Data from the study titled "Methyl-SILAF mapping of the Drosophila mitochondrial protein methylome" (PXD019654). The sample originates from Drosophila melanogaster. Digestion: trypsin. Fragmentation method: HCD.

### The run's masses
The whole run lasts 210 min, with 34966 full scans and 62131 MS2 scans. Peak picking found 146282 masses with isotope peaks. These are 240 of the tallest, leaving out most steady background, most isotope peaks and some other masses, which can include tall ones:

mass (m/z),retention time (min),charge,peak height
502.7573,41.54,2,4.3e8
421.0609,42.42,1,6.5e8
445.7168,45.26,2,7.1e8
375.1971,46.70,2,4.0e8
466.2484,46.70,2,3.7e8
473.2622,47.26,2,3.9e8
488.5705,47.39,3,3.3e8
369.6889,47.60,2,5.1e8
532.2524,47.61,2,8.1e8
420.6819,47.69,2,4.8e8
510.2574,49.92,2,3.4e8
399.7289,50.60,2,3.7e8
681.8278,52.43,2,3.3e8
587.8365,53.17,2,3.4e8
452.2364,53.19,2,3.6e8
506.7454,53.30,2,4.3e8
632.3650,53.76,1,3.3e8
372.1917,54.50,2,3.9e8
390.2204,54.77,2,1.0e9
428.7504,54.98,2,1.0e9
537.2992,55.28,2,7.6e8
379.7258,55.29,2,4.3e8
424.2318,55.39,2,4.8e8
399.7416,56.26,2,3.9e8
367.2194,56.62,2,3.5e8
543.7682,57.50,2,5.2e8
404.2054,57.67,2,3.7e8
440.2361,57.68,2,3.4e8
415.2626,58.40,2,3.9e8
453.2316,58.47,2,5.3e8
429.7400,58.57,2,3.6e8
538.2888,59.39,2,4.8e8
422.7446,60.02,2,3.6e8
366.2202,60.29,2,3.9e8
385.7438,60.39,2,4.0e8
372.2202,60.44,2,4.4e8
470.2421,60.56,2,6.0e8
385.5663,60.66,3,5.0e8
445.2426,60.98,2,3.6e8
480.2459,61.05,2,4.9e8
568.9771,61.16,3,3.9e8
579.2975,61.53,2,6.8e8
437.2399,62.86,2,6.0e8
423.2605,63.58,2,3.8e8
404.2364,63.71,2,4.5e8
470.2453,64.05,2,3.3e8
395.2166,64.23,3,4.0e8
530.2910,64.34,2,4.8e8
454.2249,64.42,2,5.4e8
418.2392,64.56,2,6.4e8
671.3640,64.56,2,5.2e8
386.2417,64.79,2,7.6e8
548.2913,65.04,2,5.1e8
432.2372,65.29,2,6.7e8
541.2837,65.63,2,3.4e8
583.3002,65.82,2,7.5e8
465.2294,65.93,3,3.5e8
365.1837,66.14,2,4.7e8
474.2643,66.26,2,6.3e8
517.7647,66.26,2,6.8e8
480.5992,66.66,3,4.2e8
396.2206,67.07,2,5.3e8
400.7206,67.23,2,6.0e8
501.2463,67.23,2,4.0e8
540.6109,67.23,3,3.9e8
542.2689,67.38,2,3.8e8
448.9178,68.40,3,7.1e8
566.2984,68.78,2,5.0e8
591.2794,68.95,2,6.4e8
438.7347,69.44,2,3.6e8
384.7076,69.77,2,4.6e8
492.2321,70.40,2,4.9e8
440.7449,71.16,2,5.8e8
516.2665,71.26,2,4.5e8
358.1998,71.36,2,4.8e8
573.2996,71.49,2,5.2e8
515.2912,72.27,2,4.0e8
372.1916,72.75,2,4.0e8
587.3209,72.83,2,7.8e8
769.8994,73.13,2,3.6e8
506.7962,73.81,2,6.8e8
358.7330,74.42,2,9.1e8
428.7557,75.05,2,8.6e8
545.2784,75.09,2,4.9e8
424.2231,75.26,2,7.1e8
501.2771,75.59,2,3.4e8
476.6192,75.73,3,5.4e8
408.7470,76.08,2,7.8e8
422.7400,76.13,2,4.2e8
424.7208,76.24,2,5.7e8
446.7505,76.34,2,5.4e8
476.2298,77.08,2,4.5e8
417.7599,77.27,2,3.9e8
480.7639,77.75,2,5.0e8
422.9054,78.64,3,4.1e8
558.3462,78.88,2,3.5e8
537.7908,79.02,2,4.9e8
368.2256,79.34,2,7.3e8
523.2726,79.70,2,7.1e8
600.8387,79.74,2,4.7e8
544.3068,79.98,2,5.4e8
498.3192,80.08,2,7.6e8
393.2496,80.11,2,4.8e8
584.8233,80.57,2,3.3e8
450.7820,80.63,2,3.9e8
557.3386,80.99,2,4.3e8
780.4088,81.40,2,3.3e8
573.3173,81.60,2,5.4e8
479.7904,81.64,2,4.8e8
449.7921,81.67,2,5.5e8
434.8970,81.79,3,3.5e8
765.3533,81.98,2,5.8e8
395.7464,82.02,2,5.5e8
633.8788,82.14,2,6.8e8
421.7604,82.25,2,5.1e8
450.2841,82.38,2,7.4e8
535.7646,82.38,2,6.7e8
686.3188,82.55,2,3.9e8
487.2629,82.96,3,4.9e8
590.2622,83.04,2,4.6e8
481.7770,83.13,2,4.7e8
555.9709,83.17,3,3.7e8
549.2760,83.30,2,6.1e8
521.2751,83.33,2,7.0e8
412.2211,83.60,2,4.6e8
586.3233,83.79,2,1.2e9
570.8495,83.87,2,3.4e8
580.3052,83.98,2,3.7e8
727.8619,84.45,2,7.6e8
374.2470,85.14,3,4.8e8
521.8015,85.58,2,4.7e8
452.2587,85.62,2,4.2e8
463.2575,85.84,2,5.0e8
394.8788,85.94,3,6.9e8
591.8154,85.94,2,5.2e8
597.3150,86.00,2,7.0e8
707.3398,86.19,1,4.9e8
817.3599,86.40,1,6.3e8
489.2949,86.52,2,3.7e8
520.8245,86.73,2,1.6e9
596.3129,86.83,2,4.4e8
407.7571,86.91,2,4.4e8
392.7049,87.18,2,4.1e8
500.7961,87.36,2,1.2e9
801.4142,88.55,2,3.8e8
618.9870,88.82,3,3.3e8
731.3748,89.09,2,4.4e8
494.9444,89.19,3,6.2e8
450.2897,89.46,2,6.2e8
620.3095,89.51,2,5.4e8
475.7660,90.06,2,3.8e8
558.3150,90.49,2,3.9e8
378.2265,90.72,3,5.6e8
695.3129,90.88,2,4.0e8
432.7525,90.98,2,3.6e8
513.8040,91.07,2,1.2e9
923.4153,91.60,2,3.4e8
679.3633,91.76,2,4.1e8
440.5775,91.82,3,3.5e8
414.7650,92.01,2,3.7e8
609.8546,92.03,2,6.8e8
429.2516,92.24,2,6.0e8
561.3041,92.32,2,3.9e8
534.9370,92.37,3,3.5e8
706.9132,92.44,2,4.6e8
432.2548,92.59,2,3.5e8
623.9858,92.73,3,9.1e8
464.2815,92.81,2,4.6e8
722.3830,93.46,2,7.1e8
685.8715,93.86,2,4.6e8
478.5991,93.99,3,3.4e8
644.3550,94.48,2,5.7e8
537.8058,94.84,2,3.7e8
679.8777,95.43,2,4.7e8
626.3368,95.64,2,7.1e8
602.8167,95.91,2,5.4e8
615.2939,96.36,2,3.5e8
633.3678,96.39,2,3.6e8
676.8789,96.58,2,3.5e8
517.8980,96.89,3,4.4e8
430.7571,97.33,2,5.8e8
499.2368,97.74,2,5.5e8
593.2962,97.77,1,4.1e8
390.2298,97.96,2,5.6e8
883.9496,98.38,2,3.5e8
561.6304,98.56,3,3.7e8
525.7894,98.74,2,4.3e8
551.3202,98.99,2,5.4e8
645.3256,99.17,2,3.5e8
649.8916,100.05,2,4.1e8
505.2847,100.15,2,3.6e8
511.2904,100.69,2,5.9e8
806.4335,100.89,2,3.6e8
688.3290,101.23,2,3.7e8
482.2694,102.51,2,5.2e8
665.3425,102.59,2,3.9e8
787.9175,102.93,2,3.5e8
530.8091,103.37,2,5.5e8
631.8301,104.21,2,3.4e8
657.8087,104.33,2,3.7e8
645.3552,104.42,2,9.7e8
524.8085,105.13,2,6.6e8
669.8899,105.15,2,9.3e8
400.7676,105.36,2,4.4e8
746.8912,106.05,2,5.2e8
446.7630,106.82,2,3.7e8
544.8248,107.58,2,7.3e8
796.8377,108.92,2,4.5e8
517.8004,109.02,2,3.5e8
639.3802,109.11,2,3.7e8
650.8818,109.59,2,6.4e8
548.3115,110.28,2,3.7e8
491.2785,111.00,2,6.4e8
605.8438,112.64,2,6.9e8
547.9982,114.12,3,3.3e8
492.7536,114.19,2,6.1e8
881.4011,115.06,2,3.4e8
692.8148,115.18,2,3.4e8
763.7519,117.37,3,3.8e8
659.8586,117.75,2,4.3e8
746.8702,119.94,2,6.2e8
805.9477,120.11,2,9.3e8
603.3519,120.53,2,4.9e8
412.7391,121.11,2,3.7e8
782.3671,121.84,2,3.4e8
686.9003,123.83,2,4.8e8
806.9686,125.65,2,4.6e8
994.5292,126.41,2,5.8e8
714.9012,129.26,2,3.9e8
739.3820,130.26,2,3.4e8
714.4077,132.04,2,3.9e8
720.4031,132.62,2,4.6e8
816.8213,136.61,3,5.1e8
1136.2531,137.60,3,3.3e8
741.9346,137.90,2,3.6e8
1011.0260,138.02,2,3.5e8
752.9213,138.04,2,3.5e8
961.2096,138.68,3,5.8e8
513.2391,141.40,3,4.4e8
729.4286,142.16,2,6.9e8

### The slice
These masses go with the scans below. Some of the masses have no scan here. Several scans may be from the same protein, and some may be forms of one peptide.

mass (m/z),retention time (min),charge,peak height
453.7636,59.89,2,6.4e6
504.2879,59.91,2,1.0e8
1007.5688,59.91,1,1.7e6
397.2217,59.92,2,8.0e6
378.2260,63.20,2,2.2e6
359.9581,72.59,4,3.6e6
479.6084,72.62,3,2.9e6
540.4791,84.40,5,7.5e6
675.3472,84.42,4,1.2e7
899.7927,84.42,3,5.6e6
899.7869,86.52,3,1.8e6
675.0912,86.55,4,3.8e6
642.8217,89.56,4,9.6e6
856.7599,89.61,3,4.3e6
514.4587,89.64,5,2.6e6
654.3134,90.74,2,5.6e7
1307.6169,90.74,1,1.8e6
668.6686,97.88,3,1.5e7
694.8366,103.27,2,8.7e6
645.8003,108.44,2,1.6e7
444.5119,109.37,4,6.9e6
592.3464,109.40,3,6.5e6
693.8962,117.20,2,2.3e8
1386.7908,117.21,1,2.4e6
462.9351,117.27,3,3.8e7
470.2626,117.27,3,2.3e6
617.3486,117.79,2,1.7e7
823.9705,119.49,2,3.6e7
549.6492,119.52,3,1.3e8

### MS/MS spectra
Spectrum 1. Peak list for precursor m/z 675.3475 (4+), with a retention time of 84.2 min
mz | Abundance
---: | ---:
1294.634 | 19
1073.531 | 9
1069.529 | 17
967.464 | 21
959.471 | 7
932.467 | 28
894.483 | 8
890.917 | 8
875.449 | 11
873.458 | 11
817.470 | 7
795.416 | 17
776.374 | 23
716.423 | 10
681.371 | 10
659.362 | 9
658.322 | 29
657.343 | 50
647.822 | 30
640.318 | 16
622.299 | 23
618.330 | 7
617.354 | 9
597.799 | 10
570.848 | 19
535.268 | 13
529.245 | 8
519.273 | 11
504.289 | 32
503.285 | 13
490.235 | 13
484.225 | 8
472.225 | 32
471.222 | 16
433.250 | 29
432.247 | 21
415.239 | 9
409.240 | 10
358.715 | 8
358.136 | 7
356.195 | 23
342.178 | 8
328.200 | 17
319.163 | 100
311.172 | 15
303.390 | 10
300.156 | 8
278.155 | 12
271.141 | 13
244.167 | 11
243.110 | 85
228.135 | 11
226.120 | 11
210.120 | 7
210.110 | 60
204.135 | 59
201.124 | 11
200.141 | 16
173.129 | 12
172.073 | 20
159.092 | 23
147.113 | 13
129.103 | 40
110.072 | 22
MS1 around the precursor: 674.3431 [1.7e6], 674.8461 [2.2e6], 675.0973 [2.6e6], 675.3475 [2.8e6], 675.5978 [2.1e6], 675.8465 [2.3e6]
Ranked matches: {"KTHHLVTVENGWPQHGVGAEIC[Carbamidomethyl]AR selected as M+2": "90%"}
Fragment matches: y4 (519.273) | y7 (776.374) | y8 (875.449) | y9 (932.467) | y10 (1069.529) | y10^2 (535.268) | y12 (1294.634) | y12^2 (647.822) | y16^2 (890.917) | b5 (617.354) | b6 (716.423) | b6^2 (358.715) | b7 (817.470) | b7^2 (409.240) | int VGA (228.135) | H immonium (110.072) | W immonium (159.092)

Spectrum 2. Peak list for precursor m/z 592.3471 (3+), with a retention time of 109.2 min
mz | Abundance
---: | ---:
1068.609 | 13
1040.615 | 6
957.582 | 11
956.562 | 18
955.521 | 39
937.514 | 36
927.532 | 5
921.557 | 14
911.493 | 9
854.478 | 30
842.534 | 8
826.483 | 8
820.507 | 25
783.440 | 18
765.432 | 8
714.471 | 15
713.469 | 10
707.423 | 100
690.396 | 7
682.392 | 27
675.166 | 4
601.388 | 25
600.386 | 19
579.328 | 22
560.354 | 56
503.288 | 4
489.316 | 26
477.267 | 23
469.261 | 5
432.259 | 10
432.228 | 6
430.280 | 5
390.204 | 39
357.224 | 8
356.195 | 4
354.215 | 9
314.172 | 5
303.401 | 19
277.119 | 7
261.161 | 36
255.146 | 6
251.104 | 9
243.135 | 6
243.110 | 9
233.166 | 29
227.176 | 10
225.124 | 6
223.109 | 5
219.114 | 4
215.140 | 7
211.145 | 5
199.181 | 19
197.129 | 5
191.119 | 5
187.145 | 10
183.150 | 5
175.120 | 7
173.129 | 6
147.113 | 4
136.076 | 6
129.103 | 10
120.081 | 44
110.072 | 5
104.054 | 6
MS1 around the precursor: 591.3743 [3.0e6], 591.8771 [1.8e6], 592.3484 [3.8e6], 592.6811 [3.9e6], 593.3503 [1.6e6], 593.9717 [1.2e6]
Ranked matches: {"SIRPLDTATIFASVRK": "99%"}
Fragment matches: y1 (147.113) | y4 (489.316) | y5 (560.354) | y6 (707.423) | y6^2 (354.215) | y7 (820.507) | y8 (921.557) | b3 (357.224) | b6 (682.392) | b7 (783.440) | b8 (854.478) | b9 (955.521) | b10 (1068.609) | y1-H2O (129.103) | y6-NH3 (690.396) | b7-H2O (765.432) | b9-H2O (937.514) | b9-H2O^2 (469.261) | a2 (173.129) | a8 (826.483) | a9 (927.532) | a10 (1040.615) | int PL-CO (183.150) | int TI-CO (187.145) | int FA-CO (191.119) | int TI-H2O (197.129) | int PL (211.145) | int TI (215.140) | int FA (219.114) | int IF-CO (233.166) | int IF (261.161) | F immonium (120.081)

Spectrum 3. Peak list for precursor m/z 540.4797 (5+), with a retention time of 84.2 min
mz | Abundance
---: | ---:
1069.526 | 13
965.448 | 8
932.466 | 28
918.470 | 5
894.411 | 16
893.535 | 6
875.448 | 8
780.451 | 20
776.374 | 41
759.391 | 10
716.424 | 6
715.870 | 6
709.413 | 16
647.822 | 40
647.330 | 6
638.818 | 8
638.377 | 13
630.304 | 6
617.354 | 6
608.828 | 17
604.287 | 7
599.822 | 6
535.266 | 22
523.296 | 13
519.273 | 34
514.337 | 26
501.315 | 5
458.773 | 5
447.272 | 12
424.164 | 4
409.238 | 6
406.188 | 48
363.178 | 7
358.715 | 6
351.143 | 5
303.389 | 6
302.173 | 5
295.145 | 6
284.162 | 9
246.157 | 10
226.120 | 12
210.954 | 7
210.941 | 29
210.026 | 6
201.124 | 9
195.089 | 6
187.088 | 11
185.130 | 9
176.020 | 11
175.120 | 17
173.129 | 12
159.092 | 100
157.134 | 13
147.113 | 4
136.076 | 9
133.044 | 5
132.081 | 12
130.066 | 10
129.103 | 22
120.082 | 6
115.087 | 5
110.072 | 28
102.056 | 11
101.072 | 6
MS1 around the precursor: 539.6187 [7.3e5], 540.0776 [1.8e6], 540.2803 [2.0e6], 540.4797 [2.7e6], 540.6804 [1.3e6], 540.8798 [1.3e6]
Ranked matches: {"KTHHLVTVENGWPQHGVGAEIC[Carbamidomethyl]AR selected as M+2": "99%"}
Fragment matches: y1 (175.120) | y2 (246.157) | y3 (406.188) | y4 (519.273) | y7 (776.374) | y8 (875.448) | y9 (932.466) | y10 (1069.526) | y10^2 (535.266) | y12^2 (647.822) | b5 (617.354) | b6 (716.424) | b6^2 (358.715) | b7^2 (409.238) | b8^2 (458.773) | b9^2 (523.296) | b11^2 (608.828) | y5-H2O (630.304) | y12-H2O^2 (638.818) | b11-H2O^2 (599.822) | int VT-CO (173.129) | int HG (195.089) | int VT (201.124) | int PQ (226.120) | int PQH (363.178) | Q immonium (101.072) | E immonium (102.056) | H immonium (110.072) | C(cam) immonium (133.044) | W immonium (159.092)

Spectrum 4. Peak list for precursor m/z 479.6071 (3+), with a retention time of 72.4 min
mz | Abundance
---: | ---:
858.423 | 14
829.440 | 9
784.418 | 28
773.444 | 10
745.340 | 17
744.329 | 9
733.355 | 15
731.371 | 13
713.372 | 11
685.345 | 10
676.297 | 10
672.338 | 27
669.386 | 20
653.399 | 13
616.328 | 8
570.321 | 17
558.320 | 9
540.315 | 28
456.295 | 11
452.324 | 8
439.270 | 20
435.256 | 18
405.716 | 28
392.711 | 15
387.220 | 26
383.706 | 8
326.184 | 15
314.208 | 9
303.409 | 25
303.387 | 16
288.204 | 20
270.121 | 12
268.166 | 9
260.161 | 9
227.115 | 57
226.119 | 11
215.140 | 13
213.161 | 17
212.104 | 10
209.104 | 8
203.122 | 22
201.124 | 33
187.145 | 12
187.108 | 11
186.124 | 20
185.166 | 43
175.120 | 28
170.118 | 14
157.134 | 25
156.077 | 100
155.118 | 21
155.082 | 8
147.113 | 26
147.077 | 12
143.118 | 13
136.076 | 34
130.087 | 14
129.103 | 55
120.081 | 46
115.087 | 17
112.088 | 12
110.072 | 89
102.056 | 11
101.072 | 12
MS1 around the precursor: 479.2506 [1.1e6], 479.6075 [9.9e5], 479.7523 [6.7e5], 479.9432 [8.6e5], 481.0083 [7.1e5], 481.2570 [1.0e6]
Ranked matches: {"VMRPGKDITLVAH": "99%"}
Fragment matches: y1 (156.077) | y2 (227.115) | y3 (326.184) | y4 (439.270) | y5 (540.315) | y6 (653.399) | b3 (387.220) | b6 (669.386) | b7 (784.418) | b7^2 (392.711) | y2-H2O (209.104) | b7-H2O^2 (383.706) | a2 (203.122) | int TLV (314.208) | H immonium (110.072) | R-NH3 immonium (112.088)

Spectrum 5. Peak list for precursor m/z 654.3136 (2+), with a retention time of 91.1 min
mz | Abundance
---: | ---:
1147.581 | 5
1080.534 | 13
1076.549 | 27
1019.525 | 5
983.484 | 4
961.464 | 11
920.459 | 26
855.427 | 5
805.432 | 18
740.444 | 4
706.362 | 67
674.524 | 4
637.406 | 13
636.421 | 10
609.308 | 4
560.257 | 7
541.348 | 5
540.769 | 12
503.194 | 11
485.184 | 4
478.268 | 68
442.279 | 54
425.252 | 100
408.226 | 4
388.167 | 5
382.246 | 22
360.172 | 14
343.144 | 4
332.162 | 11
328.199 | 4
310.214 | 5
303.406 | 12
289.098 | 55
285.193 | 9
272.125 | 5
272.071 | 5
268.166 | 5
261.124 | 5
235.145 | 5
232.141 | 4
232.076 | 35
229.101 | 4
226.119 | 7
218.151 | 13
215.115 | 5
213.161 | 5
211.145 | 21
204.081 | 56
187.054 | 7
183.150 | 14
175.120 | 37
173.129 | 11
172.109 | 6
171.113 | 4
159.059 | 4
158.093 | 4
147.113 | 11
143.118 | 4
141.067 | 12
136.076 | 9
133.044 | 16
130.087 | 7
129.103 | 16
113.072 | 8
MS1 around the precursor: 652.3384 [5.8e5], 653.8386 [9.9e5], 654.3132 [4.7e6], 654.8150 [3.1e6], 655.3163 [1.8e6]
Ranked matches: {"C[Carbamidomethyl]AGVDVPMPYAK": "99%"}
Fragment matches: y1 (147.113) | y2 (218.151) | y4 (478.268) | y5 (609.308) | y6 (706.362) | y7 (805.432) | y8 (920.459) | y9 (1019.525) | y10 (1076.549) | y11 (1147.581) | b2 (232.076) | b3 (289.098) | b4 (388.167) | b5 (503.194) | y1-H2O (129.103) | y1-NH3 (130.087) | b5-H2O (485.184) | a1 (133.044) | a2 (204.081) | a4 (360.172) | int PM (229.101) | int PY (261.124) | int GVD (272.125) | int PYA (332.162) | int PMPYA (560.257) | Y immonium (136.076)

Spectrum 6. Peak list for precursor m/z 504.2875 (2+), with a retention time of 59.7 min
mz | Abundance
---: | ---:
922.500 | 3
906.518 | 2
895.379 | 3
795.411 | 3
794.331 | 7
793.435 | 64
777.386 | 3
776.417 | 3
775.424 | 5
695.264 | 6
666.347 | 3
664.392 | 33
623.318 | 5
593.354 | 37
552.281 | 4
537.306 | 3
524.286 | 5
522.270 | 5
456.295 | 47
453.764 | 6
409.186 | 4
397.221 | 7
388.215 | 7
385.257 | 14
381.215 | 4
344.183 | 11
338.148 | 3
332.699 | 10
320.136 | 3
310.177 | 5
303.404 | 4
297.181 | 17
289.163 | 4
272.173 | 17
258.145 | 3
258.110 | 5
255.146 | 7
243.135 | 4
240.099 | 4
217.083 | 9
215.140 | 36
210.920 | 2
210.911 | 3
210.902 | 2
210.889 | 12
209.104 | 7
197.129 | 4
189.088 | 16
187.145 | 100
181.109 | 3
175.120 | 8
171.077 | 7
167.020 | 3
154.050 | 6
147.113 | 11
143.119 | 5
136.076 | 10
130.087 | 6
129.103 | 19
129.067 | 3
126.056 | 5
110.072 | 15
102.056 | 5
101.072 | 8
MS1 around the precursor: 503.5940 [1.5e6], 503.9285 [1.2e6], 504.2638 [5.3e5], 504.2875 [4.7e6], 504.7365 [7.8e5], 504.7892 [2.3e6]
Ranked matches: {"TLEAHALPR": "99%"}
Fragment matches: y1 (175.120) | y2 (272.173) | y3 (385.257) | y4 (456.295) | y5 (593.354) | y5^2 (297.181) | y6 (664.392) | y6^2 (332.699) | y7 (793.435) | y7^2 (397.221) | y8 (906.518) | y8^2 (453.764) | b2 (215.140) | b3 (344.183) | b5 (552.281) | b6 (623.318) | y2-NH3 (255.146) | y7-H2O (775.424) | y7-H2O^2 (388.215) | b2-H2O (197.129) | a2 (187.145) | a5 (524.286) | int AH-CO (181.109) | int AH (209.104) | int LE (243.135) | int EAH-H2O (320.136) | int EAH (338.148) | int EAHA (409.186) | E immonium (102.056) | H immonium (110.072)
Probably co-isolated: SEEQLKQEGVAYK, 3+, precursor 503.59. Ions: y1 (147.113) | b2 (217.083) | y2 (310.177) | y3 (381.215) | y5 (537.306) | y6 (666.347) | y8 (922.500)

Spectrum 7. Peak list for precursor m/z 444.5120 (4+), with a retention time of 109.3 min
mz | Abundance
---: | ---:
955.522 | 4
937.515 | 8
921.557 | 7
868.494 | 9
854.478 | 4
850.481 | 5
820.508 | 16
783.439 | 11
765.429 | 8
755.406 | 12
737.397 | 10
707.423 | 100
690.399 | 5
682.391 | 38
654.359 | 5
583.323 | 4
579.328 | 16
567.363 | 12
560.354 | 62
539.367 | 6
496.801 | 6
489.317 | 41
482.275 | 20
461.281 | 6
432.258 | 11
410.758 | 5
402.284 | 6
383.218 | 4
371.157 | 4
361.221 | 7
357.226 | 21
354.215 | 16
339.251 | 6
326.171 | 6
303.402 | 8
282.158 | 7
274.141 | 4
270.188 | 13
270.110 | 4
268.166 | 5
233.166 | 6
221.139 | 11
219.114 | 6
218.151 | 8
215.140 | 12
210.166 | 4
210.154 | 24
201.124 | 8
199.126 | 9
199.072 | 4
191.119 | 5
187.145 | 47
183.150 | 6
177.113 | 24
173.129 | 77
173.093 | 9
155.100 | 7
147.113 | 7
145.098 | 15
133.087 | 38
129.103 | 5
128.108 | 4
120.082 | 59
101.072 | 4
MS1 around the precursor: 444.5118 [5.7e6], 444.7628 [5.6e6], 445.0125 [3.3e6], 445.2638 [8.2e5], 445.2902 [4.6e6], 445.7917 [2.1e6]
Same neutral mass as scan 2, in a different charge state and at about the same time. Recurring here: scan 2's b9, y1, y4, y5, y6, y6^2, y7 and y8.
Ranked matches: {"SIRPLDTATIFASVRK": "99%"}
Fragment matches: y1 (147.113) | y3 (402.284) | y4 (489.317) | y5 (560.354) | y6 (707.423) | y6^2 (354.215) | y7 (820.508) | y7^2 (410.758) | y8 (921.557) | y8^2 (461.281) | y9^2 (496.801) | b2 (201.124) | b3 (357.226) | b5 (567.363) | b6 (682.391) | b7 (783.439) | b8 (854.478) | b9 (955.522) | y1-H2O (129.103) | y6-NH3 (690.399) | b7-H2O (765.429) | b7-H2O^2 (383.218) | b9-H2O (937.515) | a2 (173.129) | a5 (539.367) | int TA-CO (145.098) | int TA (173.093) | int TI-CO (187.145) | int FA-CO (191.119) | int TI (215.140) | int FA (219.114) | int TAT (274.141) | int PLD (326.171) | int RPLD (482.275) | F immonium (120.082)

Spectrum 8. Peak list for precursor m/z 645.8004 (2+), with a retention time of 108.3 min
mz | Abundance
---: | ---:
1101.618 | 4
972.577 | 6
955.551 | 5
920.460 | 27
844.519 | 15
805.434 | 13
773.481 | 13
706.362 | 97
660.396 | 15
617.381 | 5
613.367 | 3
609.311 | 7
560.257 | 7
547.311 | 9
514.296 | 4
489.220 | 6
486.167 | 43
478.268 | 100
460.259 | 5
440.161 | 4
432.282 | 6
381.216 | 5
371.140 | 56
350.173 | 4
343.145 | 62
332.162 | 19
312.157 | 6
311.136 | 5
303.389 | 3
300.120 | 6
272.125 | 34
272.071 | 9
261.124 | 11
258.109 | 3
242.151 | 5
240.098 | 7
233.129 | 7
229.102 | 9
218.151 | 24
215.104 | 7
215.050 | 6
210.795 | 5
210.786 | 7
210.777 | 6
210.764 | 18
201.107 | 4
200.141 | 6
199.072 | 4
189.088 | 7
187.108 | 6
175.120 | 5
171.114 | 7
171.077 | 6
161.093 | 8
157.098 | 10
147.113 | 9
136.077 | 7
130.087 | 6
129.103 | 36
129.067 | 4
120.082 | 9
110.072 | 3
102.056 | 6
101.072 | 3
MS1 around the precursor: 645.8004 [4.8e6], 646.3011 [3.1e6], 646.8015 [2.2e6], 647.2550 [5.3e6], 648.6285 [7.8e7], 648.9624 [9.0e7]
Relative to scan 5, this peptide measures about 17.03 Da lighter. The peaks in common include that scan's y1, y2, y4, y5, y6, y7 and y8. Shifted by that mass: that scan's b2 to 215.050, b3 to 272.071, b4 to 371.140, b5 to 486.167.
Ranked matches: {"C[Pyro-carbamidomethyl]AGVDVPMPYAK": "75%", "something unlisted": "25%"}
Fragment matches: y1 (147.113) | y2 (218.151) | y3 (381.216) | y4 (478.268) | y5 (609.311) | y6 (706.362) | y7 (805.434) | y8 (920.460) | b2 (215.050) | b3 (272.071) | b4 (371.140) | b5 (486.167) | y1-H2O (129.103) | y1-NH3 (130.087) | y2-H2O (200.141) | y4-H2O (460.259) | a4 (343.145) | int AG-CO (101.072) | int AG (129.067) | int GV (157.098) | int VD-CO (187.108) | int PM-CO (201.107) | int VD (215.104) | int PM (229.102) | int PY-CO (233.129) | int PY (261.124) | int GVD (272.125) | int DVP (312.157) | int PYA (332.162) | int PMPY (489.220) | int PMPYA (560.257) | Y immonium (136.077)

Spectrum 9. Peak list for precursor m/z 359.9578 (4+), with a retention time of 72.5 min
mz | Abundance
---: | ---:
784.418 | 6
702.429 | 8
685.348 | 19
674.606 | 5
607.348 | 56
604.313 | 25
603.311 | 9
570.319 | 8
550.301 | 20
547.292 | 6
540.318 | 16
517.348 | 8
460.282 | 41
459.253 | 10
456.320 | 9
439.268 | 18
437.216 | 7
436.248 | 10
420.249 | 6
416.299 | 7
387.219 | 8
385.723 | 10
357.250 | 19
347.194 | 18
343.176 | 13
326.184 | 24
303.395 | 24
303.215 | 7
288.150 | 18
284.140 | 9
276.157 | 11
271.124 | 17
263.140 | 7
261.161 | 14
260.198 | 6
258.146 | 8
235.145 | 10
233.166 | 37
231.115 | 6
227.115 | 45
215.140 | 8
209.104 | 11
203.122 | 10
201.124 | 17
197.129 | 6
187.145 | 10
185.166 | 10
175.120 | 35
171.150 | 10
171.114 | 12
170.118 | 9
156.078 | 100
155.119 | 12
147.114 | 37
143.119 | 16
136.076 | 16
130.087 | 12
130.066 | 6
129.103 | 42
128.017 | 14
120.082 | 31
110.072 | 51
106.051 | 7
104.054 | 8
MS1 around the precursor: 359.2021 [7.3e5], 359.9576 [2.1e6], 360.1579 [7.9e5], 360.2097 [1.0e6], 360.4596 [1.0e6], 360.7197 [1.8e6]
The same neutral mass as scan 4, in a different charge state and at about the same time. The peaks in common include that scan's b3, b7, y1, y2, y3, y4 and y5.
Ranked matches: {"VMRPGKDITLVAH": "99%"}
Fragment matches: y1 (156.078) | y2 (227.115) | y3 (326.184) | y4 (439.268) | y5 (540.318) | b2 (231.115) | b3 (387.219) | b7 (784.418) | y2-H2O (209.104) | a2 (203.122) | M immonium (104.054) | H immonium (110.072)

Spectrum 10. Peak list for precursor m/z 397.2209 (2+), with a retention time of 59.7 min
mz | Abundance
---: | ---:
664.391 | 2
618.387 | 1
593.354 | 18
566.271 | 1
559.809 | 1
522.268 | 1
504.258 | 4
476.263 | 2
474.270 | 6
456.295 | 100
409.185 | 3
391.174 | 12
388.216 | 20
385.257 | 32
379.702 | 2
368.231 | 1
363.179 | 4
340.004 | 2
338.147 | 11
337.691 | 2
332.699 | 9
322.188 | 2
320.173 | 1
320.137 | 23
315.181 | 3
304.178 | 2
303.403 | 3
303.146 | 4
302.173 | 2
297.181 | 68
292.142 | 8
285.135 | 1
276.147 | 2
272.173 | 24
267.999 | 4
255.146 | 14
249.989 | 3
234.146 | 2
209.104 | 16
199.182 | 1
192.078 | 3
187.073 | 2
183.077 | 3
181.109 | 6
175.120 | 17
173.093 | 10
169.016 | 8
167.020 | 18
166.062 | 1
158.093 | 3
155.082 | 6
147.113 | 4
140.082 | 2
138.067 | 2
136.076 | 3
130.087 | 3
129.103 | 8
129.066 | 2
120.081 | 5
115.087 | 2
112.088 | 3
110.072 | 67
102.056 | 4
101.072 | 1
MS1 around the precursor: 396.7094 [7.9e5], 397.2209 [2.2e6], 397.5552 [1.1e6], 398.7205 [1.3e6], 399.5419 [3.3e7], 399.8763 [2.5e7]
Against scan 6, the neutral mass is about 214.13 Da lighter. The two peak together, so the shorter may have broken off the longer in the ion source. Shared peaks include that scan's y1, y2, y3, y4, y5, y5^2, y6 and y6^2. Shifted by that mass: that scan's b5 to 338.147 (b3 here), b6 to 409.185 (b4 here).
Ranked matches: {"EAHALPR": "99%"}
Fragment matches: y1 (175.120) | y2 (272.173) | y3 (385.257) | y4 (456.295) | y5 (593.354) | y5^2 (297.181) | y6 (664.391) | y6^2 (332.699) | b3 (338.147) | b4 (409.185) | b5 (522.268) | y1-NH3 (158.093) | y2-NH3 (255.146) | y3-NH3 (368.231) | b2-H2O (183.077) | b3-H2O (320.137) | b4-H2O (391.174) | b5-H2O (504.258) | a1 (102.056) | a2 (173.093) | prec-H2O^2 (388.216) | int AH-CO (181.109) | int AH (209.104) | int HAL (322.188) | H immonium (110.072) | R-NH3 immonium (112.088)

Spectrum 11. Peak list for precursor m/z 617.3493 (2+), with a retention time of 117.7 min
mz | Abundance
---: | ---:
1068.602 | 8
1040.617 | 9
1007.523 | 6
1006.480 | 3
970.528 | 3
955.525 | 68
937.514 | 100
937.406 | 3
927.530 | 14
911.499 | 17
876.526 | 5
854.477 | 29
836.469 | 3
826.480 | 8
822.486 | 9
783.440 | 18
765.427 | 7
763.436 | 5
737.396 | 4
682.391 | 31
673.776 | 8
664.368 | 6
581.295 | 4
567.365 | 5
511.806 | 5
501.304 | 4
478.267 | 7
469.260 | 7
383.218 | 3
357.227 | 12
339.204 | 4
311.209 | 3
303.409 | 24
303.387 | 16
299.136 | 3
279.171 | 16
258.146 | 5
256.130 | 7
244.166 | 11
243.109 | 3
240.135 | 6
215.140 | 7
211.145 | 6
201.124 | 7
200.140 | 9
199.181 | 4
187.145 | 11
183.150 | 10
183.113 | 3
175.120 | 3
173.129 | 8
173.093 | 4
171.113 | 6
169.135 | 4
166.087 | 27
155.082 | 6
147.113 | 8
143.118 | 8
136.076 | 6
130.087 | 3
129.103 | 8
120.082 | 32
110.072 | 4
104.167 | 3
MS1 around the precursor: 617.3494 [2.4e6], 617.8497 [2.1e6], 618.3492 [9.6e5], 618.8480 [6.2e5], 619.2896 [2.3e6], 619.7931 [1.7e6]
Compared with scan 7, the neutral mass is about 541.33 Da lighter. The peaks in common include scan 7's b2, b3, b5, b6, b7, b8 and b9. Moved by the same mass: that scan's y6 to 166.087 (y1 here), y7 to 279.171 (y2 here).
Ranked matches: {"SIRPLDTATIF": "99%"}
Fragment matches: y1 (166.087) | y2 (279.171) | b2 (201.124) | b3 (357.227) | b5 (567.365) | b6 (682.391) | b7 (783.440) | b8 (854.477) | b9 (955.525) | b9^2 (478.267) | b10 (1068.602) | b2-H2O (183.113) | b7-H2O (765.427) | b7-H2O^2 (383.218) | b8-H2O (836.469) | b9-H2O (937.514) | b9-H2O^2 (469.260) | a2 (173.129) | a8 (826.480) | a9 (927.530) | a10 (1040.617) | int TA-H2O (155.082) | int TA (173.093) | int PL-CO (183.150) | int TI-CO (187.145) | int PL (211.145) | int TI (215.140) | F immonium (120.082)

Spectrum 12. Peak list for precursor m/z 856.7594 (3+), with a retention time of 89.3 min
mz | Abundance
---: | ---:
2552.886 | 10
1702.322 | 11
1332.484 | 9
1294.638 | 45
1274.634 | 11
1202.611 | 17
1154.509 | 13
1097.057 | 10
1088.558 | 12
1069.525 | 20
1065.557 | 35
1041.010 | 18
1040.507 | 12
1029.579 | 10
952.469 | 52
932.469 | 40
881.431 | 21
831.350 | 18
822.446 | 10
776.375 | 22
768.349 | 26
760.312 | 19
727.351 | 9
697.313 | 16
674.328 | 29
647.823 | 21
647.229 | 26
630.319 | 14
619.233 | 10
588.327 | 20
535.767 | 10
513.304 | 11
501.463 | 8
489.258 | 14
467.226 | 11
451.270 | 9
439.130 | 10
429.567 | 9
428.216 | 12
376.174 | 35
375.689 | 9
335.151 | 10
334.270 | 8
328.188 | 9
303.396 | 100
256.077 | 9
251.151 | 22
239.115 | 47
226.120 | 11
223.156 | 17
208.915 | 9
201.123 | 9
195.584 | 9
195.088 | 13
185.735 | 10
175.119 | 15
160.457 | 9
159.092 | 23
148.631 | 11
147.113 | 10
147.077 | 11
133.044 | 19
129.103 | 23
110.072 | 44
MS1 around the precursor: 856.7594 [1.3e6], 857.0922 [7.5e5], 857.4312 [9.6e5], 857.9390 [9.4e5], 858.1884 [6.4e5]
Ranked matches: {"THHLVTVENGWPQHGVGAEIC[Carbamidomethyl]AR": "90%"}
Fragment matches: y1 (175.119) | y7 (776.375) | y9 (932.469) | y10 (1069.525) | y12 (1294.638) | y12^2 (647.823) | y19^2 (1040.507) | y20^2 (1097.057) | b2 (239.115) | b3 (376.174) | b4 (489.258) | b5 (588.327) | b10 (1088.558) | b11 (1274.634) | b18-NH3^2 (952.469) | int HLVT (451.270) | H immonium (110.072) | C(cam) immonium (133.044) | W immonium (159.092) | y19^2 iso1 (1041.010)

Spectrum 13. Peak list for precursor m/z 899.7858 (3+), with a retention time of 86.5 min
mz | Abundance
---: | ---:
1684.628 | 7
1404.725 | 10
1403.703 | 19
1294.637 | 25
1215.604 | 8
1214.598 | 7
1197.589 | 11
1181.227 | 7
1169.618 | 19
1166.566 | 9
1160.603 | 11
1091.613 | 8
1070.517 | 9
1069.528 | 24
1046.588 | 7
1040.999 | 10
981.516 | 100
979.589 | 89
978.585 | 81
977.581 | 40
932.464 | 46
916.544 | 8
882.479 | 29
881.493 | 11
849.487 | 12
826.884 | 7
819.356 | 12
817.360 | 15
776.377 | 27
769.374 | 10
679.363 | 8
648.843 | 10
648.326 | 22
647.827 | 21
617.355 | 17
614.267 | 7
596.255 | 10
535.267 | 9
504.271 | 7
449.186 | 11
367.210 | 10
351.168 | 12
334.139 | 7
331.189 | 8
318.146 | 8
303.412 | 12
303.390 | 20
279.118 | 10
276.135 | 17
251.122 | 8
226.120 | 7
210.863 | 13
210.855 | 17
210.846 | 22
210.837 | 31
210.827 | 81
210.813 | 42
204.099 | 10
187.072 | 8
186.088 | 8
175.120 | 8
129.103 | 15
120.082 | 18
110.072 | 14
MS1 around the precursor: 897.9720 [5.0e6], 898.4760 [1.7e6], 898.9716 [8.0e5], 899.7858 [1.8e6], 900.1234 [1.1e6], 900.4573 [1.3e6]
Relative to scan 12, this peptide measures about 129.08 Da heavier. The peaks in common include that scan's y1, y7, y9, y10, y12 and y12^2. Shifted by that mass: scan 12's b11 to 1403.703 (b12 here).
Ranked matches: {"KTHHLVTVEN[Deamidated]GWPQHGVGAEIC[Carbamidomethyl]AR": "99%"}
Fragment matches: y1 (175.120) | y7 (776.377) | y9 (932.464) | y10 (1069.528) | y10^2 (535.267) | y11 (1197.589) | y12 (1294.637) | y12^2 (647.827) | y14^2 (769.374) | y15^2 (826.884) | y19^2 (1040.999) | b3 (367.210) | b4 (504.271) | b5 (617.355) | b8 (916.544) | b10 (1160.603) | b12 (1403.703) | H immonium (110.072) | y12^2 iso1 (648.326)

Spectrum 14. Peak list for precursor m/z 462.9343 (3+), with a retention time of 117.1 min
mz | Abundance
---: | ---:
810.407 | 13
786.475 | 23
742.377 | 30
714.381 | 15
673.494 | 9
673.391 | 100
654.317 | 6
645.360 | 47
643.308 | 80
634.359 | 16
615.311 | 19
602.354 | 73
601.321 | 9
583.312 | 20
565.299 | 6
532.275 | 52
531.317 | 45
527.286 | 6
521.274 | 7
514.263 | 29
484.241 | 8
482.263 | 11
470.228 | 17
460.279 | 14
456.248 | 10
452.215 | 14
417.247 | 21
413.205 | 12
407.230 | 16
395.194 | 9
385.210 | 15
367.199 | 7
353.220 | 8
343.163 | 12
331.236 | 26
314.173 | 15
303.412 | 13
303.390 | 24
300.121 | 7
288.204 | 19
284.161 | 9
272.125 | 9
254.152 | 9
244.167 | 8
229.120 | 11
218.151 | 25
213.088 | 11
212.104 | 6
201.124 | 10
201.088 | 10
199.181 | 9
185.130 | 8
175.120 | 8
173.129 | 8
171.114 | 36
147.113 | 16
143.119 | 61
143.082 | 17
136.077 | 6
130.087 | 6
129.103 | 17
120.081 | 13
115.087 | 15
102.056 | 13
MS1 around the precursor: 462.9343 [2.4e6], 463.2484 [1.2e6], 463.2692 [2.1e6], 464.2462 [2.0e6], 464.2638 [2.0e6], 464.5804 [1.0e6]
Ranked matches: {"AVETSLLAAAELAK": "99%"}
Fragment matches: y1 (147.113) | y2 (218.151) | y3 (331.236) | y4 (460.279) | y5 (531.317) | y6 (602.354) | y7 (673.391) | y8 (786.475) | b2 (171.114) | b6 (601.321) | y1-H2O (129.103) | y1-NH3 (130.087) | y2-NH3 (201.124) | b5-H2O (470.228) | b6-H2O (583.312) | a2 (143.119) | int AAE (272.125) | int AEL (314.173) | int AAAE (343.163) | int AAEL (385.210) | E immonium (102.056)
Probably co-isolated: RDLEEVLDEIR, 3+, precursor 462.91. Ions: y1 (175.120) | y2 (288.204) | y3 (417.247) | b4 (514.263) | y4 (532.275) | b5 (643.308) | y5 (645.360) | b6 (742.377)

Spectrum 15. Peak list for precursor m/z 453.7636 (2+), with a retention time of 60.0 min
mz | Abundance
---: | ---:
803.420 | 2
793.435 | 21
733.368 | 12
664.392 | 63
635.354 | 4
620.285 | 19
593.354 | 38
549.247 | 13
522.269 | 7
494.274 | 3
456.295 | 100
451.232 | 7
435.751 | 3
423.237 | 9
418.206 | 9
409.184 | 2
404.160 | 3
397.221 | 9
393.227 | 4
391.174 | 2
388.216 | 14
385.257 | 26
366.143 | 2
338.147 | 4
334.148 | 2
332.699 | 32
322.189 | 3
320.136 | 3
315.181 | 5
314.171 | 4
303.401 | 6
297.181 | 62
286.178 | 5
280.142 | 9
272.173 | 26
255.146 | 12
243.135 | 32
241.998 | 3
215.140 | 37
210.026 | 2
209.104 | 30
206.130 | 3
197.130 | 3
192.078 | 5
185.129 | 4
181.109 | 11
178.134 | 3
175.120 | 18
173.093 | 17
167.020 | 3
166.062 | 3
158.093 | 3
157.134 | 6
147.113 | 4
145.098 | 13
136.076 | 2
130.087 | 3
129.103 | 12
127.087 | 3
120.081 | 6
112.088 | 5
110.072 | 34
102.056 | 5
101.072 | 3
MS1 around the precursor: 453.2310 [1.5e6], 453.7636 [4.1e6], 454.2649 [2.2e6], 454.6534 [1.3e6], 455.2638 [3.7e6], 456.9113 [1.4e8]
Against scan 6, this peptide measures about 101.05 Da lighter. The two peak together, so the shorter may have broken off the longer in the ion source. Recurring here: scan 6's y3, y4, y5, y5^2, y6, y6^2, y7 and y7^2. Shifted by that mass: that scan's b3 to 243.135 (b2 here), b5 to 451.232 (b4 here), b6 to 522.269 (b5 here).
Ranked matches: {"LEAHALPR": "99%"}
Fragment matches: y1 (175.120) | y2 (272.173) | y3 (385.257) | y4 (456.295) | y5 (593.354) | y5^2 (297.181) | y6 (664.392) | y6^2 (332.699) | y7 (793.435) | y7^2 (397.221) | b2 (243.135) | b3 (314.171) | b4 (451.232) | b5 (522.269) | b6 (635.354) | y1-NH3 (158.093) | y2-NH3 (255.146) | y7-H2O^2 (388.216) | a2 (215.140) | a3 (286.178) | a4 (423.237) | a5 (494.274) | int AL-CO (157.134) | int AH-CO (181.109) | int AL (185.129) | int AH (209.104) | int AHA (280.142) | int EAH-H2O (320.136) | int HAL (322.189) | int EAH (338.147) | int AHAL (393.227) | int EAHA (409.184) | E immonium (102.056) | H immonium (110.072) | R-NH3 immonium (112.088)

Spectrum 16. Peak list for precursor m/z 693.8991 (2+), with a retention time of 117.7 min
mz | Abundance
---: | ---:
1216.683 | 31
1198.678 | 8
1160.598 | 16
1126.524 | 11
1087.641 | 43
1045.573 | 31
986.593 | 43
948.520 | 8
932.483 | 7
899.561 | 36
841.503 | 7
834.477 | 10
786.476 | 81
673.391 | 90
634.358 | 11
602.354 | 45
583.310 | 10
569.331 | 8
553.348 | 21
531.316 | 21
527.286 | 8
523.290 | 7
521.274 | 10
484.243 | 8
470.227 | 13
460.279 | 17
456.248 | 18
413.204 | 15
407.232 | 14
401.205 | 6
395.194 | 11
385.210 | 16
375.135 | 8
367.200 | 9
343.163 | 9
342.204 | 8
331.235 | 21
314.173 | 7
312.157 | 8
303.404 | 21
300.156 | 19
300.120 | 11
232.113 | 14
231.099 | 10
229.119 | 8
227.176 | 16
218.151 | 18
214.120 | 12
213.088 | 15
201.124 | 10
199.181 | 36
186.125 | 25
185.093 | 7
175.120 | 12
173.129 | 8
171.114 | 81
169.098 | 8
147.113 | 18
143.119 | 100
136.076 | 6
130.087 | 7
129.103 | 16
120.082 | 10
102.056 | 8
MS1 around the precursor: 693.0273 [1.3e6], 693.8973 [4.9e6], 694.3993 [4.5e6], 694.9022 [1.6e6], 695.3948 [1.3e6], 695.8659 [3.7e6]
The same neutral mass as scan 14, at another charge. Recurring here: scan 14's y1, y2, y3, y4, y5, y6, y7 and y8.
Ranked matches: {"AVETSLLAAAELAK": "99%"}
Fragment matches: y1 (147.113) | y2 (218.151) | y3 (331.235) | y4 (460.279) | y5 (531.316) | y6 (602.354) | y7 (673.391) | y8 (786.476) | y9 (899.561) | y10 (986.593) | y11 (1087.641) | y12 (1216.683) | b2 (171.114) | b3 (300.156) | b4 (401.205) | y1-H2O (129.103) | y1-NH3 (130.087) | y2-NH3 (201.124) | y12-H2O (1198.678) | b5-H2O (470.227) | b6-H2O (583.310) | a2 (143.119) | int LL-CO (199.181) | int ET-H2O (213.088) | int AAA (214.120) | int LL (227.176) | int VE (229.119) | int ET (231.099) | int AEL (314.173) | int AAAE (343.163) | int AAEL (385.210) | E immonium (102.056)

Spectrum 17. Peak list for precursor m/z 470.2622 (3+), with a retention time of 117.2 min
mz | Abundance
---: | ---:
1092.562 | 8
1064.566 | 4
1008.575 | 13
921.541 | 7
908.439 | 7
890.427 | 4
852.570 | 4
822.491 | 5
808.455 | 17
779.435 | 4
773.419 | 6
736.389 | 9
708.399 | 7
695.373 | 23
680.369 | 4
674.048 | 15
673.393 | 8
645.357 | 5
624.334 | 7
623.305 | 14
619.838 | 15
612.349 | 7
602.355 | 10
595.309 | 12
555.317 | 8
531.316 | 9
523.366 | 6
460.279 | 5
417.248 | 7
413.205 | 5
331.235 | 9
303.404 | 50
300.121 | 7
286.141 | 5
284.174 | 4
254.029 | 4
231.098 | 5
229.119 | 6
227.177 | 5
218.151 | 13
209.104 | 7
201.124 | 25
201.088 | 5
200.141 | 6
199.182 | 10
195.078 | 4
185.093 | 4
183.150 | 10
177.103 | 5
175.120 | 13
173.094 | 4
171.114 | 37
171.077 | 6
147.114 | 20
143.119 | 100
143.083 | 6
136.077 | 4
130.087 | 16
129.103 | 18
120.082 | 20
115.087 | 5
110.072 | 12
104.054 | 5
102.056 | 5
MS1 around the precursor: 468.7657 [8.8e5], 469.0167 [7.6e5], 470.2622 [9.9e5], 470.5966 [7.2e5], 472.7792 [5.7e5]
Ranked matches: none found

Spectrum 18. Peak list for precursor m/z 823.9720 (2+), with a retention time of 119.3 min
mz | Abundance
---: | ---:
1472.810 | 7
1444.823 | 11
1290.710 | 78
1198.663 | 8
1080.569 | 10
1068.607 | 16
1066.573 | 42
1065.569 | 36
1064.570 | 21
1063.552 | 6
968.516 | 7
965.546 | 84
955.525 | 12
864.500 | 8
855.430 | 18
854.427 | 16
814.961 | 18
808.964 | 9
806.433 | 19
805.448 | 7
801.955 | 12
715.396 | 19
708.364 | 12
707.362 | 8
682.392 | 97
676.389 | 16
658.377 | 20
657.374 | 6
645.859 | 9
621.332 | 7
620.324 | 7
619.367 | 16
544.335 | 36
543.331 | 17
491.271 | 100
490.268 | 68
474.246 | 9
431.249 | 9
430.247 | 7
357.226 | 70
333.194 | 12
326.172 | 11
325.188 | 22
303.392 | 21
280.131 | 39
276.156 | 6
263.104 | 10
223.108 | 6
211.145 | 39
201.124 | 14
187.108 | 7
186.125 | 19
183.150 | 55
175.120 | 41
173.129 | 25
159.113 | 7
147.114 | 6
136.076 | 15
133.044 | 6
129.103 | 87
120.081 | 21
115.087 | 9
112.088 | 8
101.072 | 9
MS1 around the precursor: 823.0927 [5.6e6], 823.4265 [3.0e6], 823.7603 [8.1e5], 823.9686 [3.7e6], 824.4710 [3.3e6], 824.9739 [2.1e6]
Compared with scan 7, this peptide measures about 128.09 Da lighter. Shared peaks include that scan's b2, b3, b6 and b9.
Ranked matches: {"SIRPLDTATIFASVR": "99%"}
Fragment matches: y1 (175.120) | y8 (864.500) | y9 (965.546) | y10 (1080.569) | y12 (1290.710) | y12^2 (645.859) | b2 (201.124) | b3 (357.226) | b6 (682.392) | b9 (955.525) | b10 (1068.607) | b14 (1472.810) | y10-NH3 (1063.552) | y13-NH3^2 (715.396) | a2 (173.129) | a14 (1444.823) | prec-H2O^2 (814.961) | int PLD (326.172) | R-NH3 immonium (112.088) | F immonium (120.081)

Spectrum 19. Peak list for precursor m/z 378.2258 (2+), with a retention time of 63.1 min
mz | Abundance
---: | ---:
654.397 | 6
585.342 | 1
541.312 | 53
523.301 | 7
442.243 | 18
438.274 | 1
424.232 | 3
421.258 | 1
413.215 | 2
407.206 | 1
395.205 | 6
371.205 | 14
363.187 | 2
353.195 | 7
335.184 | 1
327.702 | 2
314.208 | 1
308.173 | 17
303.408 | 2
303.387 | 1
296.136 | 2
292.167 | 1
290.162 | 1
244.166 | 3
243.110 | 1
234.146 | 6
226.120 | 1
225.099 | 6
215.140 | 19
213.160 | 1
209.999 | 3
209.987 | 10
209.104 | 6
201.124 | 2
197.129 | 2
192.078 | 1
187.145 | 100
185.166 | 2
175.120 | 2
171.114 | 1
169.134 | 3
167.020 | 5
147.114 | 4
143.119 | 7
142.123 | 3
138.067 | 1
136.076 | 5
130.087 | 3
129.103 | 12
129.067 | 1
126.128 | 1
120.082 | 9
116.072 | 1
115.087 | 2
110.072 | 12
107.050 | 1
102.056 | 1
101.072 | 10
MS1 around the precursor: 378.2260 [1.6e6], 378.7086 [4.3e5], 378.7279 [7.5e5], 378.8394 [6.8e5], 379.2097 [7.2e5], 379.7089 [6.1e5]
Ranked matches: {"TLVAHSK": "99%"}
Fragment matches: y1 (147.114) | y2 (234.146) | y3 (371.205) | y4 (442.243) | y5 (541.312) | y6 (654.397) | y6^2 (327.702) | b2 (215.140) | b3 (314.208) | y1-H2O (129.103) | y1-NH3 (130.087) | y3-H2O (353.195) | y4-H2O (424.232) | y5-H2O (523.301) | b2-H2O (197.129) | a2 (187.145) | int VA-CO (143.119) | int VA (171.114) | int LV-CO (185.166) | int AH (209.104) | int LV (213.160) | int HS (225.099) | int AHS (296.136) | int VAH (308.173) | int VAHS (395.205) | int LVAH (421.258) | H immonium (110.072)

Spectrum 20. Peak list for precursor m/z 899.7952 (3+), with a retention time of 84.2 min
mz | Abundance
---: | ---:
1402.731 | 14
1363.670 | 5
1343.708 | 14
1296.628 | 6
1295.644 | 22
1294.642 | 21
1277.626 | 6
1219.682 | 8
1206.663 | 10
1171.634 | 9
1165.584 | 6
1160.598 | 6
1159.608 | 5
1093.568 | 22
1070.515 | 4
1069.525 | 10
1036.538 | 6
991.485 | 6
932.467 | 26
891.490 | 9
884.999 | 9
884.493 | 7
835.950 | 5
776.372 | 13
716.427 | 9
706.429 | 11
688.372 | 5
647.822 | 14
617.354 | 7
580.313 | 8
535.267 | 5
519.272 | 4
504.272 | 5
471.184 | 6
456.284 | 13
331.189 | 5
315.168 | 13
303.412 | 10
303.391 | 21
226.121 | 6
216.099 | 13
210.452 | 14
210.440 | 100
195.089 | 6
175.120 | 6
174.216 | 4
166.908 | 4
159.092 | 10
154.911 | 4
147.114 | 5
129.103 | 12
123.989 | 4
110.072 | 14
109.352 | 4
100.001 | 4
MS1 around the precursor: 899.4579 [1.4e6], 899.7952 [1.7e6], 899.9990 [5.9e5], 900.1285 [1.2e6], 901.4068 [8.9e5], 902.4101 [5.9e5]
Ranked matches: {"KTHHLVTVENGWPQHGVGAEIC[Carbamidomethyl]AR selected as M+1": "90%"}
Fragment matches: y1 (175.120) | y4 (519.272) | y7 (776.372) | y9 (932.467) | y10 (1069.525) | y10^2 (535.267) | y12 (1294.642) | y12^2 (647.822) | y21^2 (1165.584) | b4 (504.272) | b5 (617.354) | b6 (716.427) | b10^2 (580.313) | b12 (1402.731) | y12-NH3 (1277.626) | H immonium (110.072) | W immonium (159.092) | y12 iso1 (1295.644)

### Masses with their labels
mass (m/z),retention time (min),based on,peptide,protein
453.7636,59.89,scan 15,LEAHALPR,Pdhb
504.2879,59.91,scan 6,TLEAHALPR,Pdhb
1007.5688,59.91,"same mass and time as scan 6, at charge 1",TLEAHALPR,Pdhb
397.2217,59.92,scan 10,EAHALPR,Pdhb
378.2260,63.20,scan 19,TLVAHSK,Pdhb
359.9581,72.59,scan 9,VMRPGKDITLVAH,Pdhb
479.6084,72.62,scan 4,VMRPGKDITLVAH,Pdhb
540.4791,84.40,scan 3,KTHHLVTVENGWPQHGVGAEIC[Carbamidomethyl]AR selected as M+2,Pdhb
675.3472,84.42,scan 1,KTHHLVTVENGWPQHGVGAEIC[Carbamidomethyl]AR selected as M+2,Pdhb
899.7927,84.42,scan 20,KTHHLVTVENGWPQHGVGAEIC[Carbamidomethyl]AR selected as M+1,Pdhb
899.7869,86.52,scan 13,KTHHLVTVEN[Deamidated]GWPQHGVGAEIC[Carbamidomethyl]AR,Pdhb
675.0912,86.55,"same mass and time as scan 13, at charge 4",KTHHLVTVEN[Deamidated]GWPQHGVGAEIC[Carbamidomethyl]AR,Pdhb
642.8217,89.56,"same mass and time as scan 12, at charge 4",THHLVTVENGWPQHGVGAEIC[Carbamidomethyl]AR,Pdhb
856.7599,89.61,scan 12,THHLVTVENGWPQHGVGAEIC[Carbamidomethyl]AR,Pdhb
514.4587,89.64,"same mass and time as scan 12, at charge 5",THHLVTVENGWPQHGVGAEIC[Carbamidomethyl]AR,Pdhb
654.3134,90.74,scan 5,C[Carbamidomethyl]AGVDVPMPYAK,Pdhb
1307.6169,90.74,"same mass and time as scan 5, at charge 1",C[Carbamidomethyl]AGVDVPMPYAK,Pdhb
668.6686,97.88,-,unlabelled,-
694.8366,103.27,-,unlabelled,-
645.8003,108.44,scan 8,C[Pyro-carbamidomethyl]AGVDVPMPYAK (uncertain),"Pdhb, if the peptide is right"
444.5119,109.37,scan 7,SIRPLDTATIFASVRK,Pdhb
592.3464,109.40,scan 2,SIRPLDTATIFASVRK,Pdhb
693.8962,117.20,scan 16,AVETSLLAAAELAK,Pdhb
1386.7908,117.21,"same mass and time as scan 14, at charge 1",AVETSLLAAAELAK,Pdhb
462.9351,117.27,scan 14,AVETSLLAAAELAK,Pdhb
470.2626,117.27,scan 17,unlabelled,-
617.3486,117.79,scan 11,SIRPLDTATIF,Pdhb
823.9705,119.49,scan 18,SIRPLDTATIFASVR,Pdhb
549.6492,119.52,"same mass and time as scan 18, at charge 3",SIRPLDTATIFASVR,Pdhb

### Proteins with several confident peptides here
- Scans 1, 2, 3, 4, 5, 6, 7, 9, 10, 11, 12, 13, 14, 15, 16, 18, 19 and 20: 12 peptides of Pyruvate dehydrogenase E1 component subunit beta, mitochondrial (Pdhb, Q7K5K3). These scans cover residues 226-254, 266-304 and 321-341 of its 365 residues. Scan 8 may belong here too.